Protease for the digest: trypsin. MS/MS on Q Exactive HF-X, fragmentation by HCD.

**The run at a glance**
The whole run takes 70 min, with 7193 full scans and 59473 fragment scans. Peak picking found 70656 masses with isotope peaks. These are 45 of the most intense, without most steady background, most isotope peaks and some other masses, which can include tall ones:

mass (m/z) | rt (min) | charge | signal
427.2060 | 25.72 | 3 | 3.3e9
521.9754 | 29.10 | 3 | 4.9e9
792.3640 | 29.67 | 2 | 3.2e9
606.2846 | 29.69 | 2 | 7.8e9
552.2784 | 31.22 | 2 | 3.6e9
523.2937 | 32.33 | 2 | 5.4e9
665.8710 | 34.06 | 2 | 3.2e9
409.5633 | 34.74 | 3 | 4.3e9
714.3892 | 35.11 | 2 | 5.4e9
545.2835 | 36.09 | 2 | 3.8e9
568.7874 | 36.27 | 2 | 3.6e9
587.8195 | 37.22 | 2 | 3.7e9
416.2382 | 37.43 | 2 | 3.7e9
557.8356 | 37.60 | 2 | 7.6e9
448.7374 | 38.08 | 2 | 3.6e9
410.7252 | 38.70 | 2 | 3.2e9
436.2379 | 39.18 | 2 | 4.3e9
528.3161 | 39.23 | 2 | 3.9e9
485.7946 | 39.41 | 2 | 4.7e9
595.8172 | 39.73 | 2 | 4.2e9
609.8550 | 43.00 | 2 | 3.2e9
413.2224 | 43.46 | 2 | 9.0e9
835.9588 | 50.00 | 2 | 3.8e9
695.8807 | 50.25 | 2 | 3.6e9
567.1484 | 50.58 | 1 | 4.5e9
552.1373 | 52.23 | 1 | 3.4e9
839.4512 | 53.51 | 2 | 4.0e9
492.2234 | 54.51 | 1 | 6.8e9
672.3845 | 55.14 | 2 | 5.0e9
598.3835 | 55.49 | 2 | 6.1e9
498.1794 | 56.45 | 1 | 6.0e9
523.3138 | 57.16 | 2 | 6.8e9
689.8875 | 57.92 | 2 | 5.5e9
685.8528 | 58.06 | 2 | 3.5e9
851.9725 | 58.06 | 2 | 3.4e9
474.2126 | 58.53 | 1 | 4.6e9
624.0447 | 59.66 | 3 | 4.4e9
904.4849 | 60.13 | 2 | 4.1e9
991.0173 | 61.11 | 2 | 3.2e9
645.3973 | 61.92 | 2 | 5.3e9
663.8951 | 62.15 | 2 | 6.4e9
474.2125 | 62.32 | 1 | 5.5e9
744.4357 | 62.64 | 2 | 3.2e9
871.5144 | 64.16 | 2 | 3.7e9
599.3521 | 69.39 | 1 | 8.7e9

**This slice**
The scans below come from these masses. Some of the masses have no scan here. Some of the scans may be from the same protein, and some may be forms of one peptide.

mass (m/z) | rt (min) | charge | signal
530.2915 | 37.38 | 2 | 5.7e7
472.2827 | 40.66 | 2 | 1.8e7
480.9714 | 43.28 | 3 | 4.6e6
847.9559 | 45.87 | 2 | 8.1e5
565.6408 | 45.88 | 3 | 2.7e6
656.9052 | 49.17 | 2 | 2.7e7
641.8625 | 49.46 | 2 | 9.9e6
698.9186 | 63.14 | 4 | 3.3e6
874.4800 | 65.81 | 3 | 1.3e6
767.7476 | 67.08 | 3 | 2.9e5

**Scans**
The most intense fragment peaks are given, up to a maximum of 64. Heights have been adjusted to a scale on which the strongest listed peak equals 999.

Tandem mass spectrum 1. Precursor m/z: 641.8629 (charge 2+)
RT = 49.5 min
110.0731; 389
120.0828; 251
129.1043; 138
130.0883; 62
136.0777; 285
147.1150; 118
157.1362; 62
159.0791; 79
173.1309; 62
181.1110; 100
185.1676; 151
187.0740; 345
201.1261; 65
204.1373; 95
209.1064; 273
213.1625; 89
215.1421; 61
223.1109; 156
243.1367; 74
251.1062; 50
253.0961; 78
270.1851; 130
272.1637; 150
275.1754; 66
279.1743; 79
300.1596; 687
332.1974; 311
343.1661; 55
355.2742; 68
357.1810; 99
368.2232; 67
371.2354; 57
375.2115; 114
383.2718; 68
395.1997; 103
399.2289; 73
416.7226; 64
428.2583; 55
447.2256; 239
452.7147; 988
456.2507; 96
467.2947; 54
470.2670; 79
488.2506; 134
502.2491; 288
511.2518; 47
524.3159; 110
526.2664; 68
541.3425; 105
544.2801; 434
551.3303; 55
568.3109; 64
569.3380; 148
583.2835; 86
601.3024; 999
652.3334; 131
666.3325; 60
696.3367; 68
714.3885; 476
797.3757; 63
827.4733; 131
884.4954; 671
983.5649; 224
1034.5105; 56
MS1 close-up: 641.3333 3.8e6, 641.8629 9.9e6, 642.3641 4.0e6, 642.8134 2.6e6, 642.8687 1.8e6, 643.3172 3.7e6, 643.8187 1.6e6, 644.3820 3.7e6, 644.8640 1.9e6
Fragment matches: 147.1150 y1, 204.1373 y2, 275.1754 y3, 332.1974 y4, 447.2256 y5, 544.2801 y6, 601.3024 y7, 714.3885 y8, 827.4733 y9, 884.4954 y10, 983.5649 y11, 187.0740 b2, 300.1596 b3, 399.2289 b4, 456.2507 b5, 569.3380 b6, 129.1043 y1-H2O, 130.0883 y1-NH3, 551.3303 b6-H2O, 159.0791 a2, 272.1637 a3, 371.2354 a4, 428.2583 a5, 541.3425 a6, 185.1676 internal IV-CO, 213.1625 internal IV, 215.1421 internal EI-CO, 243.1367 internal EI, 270.1851 internal IVG, 383.2718 internal IVGL
Proposed sequence: GEIVGLLGPN[Deamidated]GAGK (99%)
From: a variant or close relative of Multidrug ABC transporter ATP-binding protein (CKN69_07215, A0A7Z8D0L5)

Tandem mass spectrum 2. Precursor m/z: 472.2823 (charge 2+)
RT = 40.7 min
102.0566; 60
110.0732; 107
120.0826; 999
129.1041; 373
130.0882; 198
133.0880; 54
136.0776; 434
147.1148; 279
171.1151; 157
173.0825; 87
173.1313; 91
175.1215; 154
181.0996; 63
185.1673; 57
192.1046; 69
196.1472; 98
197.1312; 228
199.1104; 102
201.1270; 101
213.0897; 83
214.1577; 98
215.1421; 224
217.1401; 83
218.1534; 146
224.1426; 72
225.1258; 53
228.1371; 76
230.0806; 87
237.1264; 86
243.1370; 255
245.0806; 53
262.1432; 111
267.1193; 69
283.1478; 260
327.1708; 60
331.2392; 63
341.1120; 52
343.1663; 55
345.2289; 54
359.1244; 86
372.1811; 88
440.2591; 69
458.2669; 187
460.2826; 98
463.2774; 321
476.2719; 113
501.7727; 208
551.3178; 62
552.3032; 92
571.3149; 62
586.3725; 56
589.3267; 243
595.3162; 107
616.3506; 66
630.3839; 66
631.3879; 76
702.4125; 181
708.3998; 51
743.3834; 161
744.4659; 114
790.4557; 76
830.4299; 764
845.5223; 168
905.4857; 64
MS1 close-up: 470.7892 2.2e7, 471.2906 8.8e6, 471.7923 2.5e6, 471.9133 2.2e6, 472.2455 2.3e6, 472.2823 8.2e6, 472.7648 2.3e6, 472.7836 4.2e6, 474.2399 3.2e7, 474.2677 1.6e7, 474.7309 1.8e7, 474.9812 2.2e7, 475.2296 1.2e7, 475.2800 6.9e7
Fragment matches: 147.1148 y1, 218.1534 y2, 331.2392 y3, 460.2826 y4, 589.3267 y5, 702.4125 y6, 129.1041 y1-H2O, 130.0882 y1-NH3, 201.1270 y2-NH3, 571.3149 y5-H2O, 224.1426 b2-H2O, 225.1258 b2-NH3, 595.3162 b5-H2O, 708.3998 b6-H2O, 214.1577 a2, 463.2774 precursor-H2O²⁺, 372.1811 internal IEE, 102.0566 immonium E
Proposed sequence: QLIEEIAK (99%)
From: Multidrug ABC transporter ATP-binding protein (CKN69_07215, A0A7Z8D0L5)

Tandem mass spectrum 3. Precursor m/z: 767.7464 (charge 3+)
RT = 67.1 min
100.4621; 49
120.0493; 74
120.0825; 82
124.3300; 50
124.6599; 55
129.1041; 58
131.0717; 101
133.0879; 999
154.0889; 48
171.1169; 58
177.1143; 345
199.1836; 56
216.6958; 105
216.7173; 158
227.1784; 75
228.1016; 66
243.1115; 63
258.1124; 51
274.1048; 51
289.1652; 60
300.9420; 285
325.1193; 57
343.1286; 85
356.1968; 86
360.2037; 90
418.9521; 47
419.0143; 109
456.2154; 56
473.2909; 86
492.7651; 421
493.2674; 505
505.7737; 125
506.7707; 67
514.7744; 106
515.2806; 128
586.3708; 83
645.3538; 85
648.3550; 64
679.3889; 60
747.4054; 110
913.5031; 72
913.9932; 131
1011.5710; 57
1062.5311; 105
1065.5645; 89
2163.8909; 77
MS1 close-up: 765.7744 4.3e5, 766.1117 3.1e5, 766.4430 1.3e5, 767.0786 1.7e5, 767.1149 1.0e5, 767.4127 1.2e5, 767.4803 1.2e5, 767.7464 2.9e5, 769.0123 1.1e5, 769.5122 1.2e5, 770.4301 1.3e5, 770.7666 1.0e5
Fragment matches: 289.1652 y2, 360.2037 y3, 473.2909 y4, 586.3708 y5, 1062.5311 y9, 913.5031 y16²⁺, 274.1048 b3, 343.1286 b4-H2O, 456.2154 b5-H2O
Proposed sequence: DGTSILISSHLLSEMELLANR via the M+2 peak (90%)
From: Multidrug ABC transporter ATP-binding protein (CKN69_07215, A0A7Z8D0L5)

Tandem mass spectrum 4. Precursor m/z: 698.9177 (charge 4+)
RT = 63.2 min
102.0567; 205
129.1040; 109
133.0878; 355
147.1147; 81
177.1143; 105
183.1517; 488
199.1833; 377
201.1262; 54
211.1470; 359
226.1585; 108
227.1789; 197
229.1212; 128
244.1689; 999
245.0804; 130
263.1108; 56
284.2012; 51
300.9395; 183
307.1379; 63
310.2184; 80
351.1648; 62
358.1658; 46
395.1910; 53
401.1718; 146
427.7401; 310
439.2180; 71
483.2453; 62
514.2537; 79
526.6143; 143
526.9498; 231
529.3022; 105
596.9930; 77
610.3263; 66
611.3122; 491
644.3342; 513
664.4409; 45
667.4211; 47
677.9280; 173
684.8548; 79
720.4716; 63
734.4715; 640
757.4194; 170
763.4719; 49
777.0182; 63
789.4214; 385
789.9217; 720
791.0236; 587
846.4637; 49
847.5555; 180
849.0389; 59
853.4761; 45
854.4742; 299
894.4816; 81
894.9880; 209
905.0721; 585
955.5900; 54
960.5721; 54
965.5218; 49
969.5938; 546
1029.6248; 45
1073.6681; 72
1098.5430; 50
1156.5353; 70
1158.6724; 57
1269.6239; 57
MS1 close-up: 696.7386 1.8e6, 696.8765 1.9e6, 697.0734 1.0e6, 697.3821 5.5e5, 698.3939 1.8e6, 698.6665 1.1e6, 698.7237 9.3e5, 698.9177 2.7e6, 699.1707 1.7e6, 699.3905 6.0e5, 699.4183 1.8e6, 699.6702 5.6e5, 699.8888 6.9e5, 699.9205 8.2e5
Fragment matches: 147.1147 y1, 244.1689 y2, 529.3022 y5, 644.3342 y6, 757.4194 y7, 854.4742 y8, 427.7401 y8²⁺, 1098.5430 y10, 284.2012 b3, 667.4211 b7, 1073.6681 b10, 677.9280 b13²⁺, 734.4715 b14²⁺, 847.5555 b16²⁺, 905.0721 b17²⁺, 969.5938 b18²⁺, 129.1040 y1-H2O, 226.1585 y2-H2O, 183.1517 internal PL-CO, 199.1833 internal LL-CO, 201.1262 internal LD-CO, 211.1470 internal PL, 227.1789 internal LL, 229.1212 internal LD, 245.0804 internal DE, 358.1658 internal LDE, 401.1718 internal N[Deamidated]GLD, 611.3122 internal PLN[Deamidated]GLD, 102.0567 immonium E
Proposed sequence: LGIAQALLHRPALLILDEPLN[Deamidated]GLDPK via the M+1 peak (90%)
From: Multidrug ABC transporter ATP-binding protein (CKN69_07215, A0A7Z8D0L5)

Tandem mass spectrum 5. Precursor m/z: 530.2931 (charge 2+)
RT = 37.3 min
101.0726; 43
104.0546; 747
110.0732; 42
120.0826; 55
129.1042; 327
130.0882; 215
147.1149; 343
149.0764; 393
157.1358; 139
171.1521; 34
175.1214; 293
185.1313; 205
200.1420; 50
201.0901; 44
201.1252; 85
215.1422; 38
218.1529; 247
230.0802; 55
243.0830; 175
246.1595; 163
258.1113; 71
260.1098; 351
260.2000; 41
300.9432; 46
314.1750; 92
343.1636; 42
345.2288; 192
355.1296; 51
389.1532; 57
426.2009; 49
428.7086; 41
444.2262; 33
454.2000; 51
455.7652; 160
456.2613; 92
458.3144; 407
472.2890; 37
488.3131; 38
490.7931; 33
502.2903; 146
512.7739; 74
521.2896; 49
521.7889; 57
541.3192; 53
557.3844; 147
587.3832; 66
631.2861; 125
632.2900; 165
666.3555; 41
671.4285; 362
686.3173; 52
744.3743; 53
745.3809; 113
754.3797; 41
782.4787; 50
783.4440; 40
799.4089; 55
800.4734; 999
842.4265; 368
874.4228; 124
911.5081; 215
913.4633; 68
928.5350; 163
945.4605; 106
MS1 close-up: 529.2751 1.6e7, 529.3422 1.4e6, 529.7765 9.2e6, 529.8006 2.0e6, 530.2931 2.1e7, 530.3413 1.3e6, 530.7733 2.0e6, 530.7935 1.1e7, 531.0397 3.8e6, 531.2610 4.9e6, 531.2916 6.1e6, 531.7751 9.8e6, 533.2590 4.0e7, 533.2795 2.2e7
Fragment matches: 175.1214 y1, 246.1595 y2, 345.2288 y3, 458.3144 y4, 557.3844 y5, 671.4285 y6, 800.4734 y7, 928.5350 y8, 260.1098 b2, 389.1532 b3, 783.4440 y7-NH3, 911.5081 y8-NH3, 455.7652 y8-H2O²⁺, 456.2613 y8-NH3²⁺, 243.0830 b2-NH3, 521.2896 precursor-H2O²⁺, 258.1113 internal QE, 343.1636 internal ENV, 101.0726 immonium Q, 104.0546 immonium M, 521.7889 precursor-H2O²⁺ isotope
Proposed sequence: MQENVLVAR (99%)
From: Multidrug ABC transporter ATP-binding protein (CKN69_07215, A0A7Z8D0L5)

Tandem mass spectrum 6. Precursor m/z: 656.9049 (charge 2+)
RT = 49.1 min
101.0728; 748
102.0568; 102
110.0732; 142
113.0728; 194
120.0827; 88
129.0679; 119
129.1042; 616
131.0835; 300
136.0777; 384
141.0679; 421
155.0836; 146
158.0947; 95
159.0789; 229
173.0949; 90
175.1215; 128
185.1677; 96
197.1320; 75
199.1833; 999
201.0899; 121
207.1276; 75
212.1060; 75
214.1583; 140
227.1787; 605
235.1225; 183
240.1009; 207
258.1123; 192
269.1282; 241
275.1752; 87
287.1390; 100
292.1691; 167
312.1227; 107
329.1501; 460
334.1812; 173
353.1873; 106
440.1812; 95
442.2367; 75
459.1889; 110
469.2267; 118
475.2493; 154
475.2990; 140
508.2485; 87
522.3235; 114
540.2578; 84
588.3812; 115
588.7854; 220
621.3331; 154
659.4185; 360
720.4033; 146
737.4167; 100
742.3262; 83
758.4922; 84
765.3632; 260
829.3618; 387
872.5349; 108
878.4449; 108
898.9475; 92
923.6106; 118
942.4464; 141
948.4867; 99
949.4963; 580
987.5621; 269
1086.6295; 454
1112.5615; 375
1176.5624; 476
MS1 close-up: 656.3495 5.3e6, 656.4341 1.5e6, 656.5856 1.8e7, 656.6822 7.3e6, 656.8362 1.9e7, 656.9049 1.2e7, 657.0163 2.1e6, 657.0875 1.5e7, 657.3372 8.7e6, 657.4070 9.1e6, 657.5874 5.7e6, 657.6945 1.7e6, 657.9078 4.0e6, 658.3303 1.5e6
Fragment matches: 275.1752 y2, 475.2990 y4, 588.3812 y5, 659.4185 y6, 758.4922 y7, 872.5349 y8, 987.5621 y9, 1086.6295 y10, 227.1787 b2, 129.1042 y1-H2O, 199.1833 a2, 329.1501 internal VDN, 442.2367 internal IVDN, 101.0728 immonium Q
Proposed sequence: LIVDNVAITVQK (99%)
From: Multidrug ABC transporter ATP-binding protein (CKN69_07215, A0A7Z8D0L5)

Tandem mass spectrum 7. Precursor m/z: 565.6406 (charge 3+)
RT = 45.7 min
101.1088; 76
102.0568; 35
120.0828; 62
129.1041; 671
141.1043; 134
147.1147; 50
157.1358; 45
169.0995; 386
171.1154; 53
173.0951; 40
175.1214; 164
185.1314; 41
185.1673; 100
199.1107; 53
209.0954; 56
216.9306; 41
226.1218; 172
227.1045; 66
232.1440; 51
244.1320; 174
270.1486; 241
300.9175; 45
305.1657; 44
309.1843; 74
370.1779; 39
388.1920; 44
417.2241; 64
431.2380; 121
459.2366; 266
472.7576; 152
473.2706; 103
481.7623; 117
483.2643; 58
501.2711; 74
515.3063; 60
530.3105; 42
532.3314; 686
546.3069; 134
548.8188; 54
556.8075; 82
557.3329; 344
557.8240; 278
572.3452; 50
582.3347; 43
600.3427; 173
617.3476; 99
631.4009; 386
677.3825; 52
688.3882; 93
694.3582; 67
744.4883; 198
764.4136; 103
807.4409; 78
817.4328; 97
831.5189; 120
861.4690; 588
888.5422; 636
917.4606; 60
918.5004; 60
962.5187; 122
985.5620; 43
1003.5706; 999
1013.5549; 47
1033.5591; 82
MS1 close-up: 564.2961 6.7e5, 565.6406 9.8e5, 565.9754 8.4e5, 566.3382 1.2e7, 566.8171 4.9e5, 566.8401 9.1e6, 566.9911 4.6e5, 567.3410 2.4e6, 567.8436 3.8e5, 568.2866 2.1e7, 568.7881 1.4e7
Fragment matches: 175.1214 y1, 232.1440 y2, 546.3069 y5, 617.3476 y6, 688.3882 y7, 817.4328 y8, 501.2711 y10²⁺, 694.3582 b6, 807.4409 b7, 861.4690 b8-NH3, 431.2380 b8-NH3²⁺, 102.0568 immonium E
Proposed sequence: VTHIENLAEAASNIGR (90%)
From: Multidrug ABC transporter ATP-binding protein (CKN69_07215, A0A7Z8D0L5)
Probably mixed in: KDGSIVPIFR [z=2] - 244.1320 b2, 532.3314 y4, 600.3427 b6, 631.4009 y5, 744.4883 y6, 831.5189 y7, 888.5422 y8, 1003.5706 y9

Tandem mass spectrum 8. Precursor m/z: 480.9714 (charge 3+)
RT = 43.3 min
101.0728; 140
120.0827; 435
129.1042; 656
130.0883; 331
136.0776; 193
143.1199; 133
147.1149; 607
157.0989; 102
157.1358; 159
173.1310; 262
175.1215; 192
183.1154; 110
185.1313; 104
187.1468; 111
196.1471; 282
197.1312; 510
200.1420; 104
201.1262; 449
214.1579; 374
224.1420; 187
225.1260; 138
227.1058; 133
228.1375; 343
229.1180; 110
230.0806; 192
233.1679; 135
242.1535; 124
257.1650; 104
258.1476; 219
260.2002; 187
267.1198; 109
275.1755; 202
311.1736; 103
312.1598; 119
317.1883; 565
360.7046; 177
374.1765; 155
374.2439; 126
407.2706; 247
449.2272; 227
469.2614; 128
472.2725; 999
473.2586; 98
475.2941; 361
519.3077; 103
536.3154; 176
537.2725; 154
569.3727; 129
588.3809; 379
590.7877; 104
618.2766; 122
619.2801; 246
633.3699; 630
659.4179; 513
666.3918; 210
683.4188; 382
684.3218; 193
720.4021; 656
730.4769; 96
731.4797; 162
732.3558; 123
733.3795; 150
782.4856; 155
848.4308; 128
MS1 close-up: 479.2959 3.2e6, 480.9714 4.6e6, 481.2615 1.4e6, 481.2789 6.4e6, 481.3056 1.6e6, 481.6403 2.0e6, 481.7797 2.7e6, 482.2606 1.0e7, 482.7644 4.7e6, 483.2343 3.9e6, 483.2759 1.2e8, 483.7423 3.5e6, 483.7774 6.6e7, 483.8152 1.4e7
Relative to scan 6, this peptide measures about 128.10 Da heavier. The peaks in common include scan 6's y2, y4, y5 and y6.
Fragment matches: 147.1149 y1, 275.1755 y2, 374.2439 y3, 475.2941 y4, 588.3809 y5, 659.4179 y6, 569.3727 b5, 683.4188 b6, 782.4856 b7, 129.1042 y1-H2O, 130.0883 y1-NH3, 257.1650 y2-H2O, 258.1476 y2-NH3, 666.3918 b6-NH3, 101.0728 immonium Q
Proposed sequence: KLIVDNVAITVQK (99%)
From: Multidrug ABC transporter ATP-binding protein (CKN69_07215, A0A7Z8D0L5)

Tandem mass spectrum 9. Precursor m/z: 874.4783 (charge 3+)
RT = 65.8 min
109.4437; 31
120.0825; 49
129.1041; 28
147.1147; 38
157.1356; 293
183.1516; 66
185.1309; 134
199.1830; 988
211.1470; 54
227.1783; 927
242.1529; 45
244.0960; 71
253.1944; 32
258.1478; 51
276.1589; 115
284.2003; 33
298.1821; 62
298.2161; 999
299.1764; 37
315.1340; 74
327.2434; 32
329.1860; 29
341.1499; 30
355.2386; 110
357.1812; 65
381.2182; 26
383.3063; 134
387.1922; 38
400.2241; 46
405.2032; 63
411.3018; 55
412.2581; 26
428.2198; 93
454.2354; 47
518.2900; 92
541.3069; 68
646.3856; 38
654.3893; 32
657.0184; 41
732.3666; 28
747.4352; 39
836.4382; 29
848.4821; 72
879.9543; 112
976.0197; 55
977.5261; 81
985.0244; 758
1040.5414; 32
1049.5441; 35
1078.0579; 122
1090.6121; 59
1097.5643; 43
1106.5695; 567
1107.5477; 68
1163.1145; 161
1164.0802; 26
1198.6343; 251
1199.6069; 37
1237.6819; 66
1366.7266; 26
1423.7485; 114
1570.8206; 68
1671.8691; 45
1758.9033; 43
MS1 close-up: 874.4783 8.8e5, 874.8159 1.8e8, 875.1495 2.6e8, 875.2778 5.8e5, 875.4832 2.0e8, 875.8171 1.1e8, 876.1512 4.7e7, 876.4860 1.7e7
Fragment matches: 147.1147 y1, 298.1821 y5²⁺, 1049.5441 y9, 244.0960 b2, 357.1812 b3, 454.2354 b4, 985.0244 b18²⁺, 129.1041 y1-H2O, 976.0197 b18-H2O²⁺, 329.1860 a3, 120.0825 immonium F
Proposed sequence: DQIPALIEHGVQ[Deamidated]VGISFYGITPHK via the M+1 peak (30%) / DQIPALIEHGVQVGISFYGITPHK via the M+2 peak (15%)
The extra dalton could be deamidation or an isotope peak.
From: Multidrug ABC transporter ATP-binding protein (CKN69_07215, A0A7Z8D0L5), if the peptide is right

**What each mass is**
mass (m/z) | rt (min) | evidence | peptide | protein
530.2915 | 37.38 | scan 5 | MQENVLVAR | Multidrug ABC transporter ATP-binding protein (A0A7Z8D0L5)
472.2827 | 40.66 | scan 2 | QLIEEIAK | Multidrug ABC transporter ATP-binding protein (A0A7Z8D0L5)
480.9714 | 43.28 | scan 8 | KLIVDNVAITVQK | Multidrug ABC transporter ATP-binding protein (A0A7Z8D0L5)
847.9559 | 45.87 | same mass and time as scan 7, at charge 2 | VTHIENLAEAASNIGR | Multidrug ABC transporter ATP-binding protein (A0A7Z8D0L5)
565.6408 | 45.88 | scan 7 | VTHIENLAEAASNIGR | Multidrug ABC transporter ATP-binding protein (A0A7Z8D0L5)
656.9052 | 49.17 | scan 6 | LIVDNVAITVQK | Multidrug ABC transporter ATP-binding protein (A0A7Z8D0L5)
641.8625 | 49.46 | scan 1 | GEIVGLLGPN[Deamidated]GAGK | a variant or close relative of Multidrug ABC transporter ATP-binding protein (A0A7Z8D0L5)
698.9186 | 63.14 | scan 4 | LGIAQALLHRPALLILDEPLN[Deamidated]GLDPK via the M+1 peak | Multidrug ABC transporter ATP-binding protein (A0A7Z8D0L5)
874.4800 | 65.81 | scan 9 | DQIPALIEHGVQ[Deamidated]VGISFYGITPHK via the M+1 peak (only a guess) | Multidrug ABC transporter ATP-binding protein (A0A7Z8D0L5), if the peptide is right
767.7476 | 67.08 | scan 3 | DGTSILISSHLLSEMELLANR via the M+2 peak | Multidrug ABC transporter ATP-binding protein (A0A7Z8D0L5)

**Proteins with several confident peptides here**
- Scans 1, 2, 3, 4, 5, 6, 7 and 8: 8 peptides of Multidrug ABC transporter ATP-binding protein (CKN69_07215, A0A7Z8D0L5) or of its close relatives. Scan 9 may belong here too.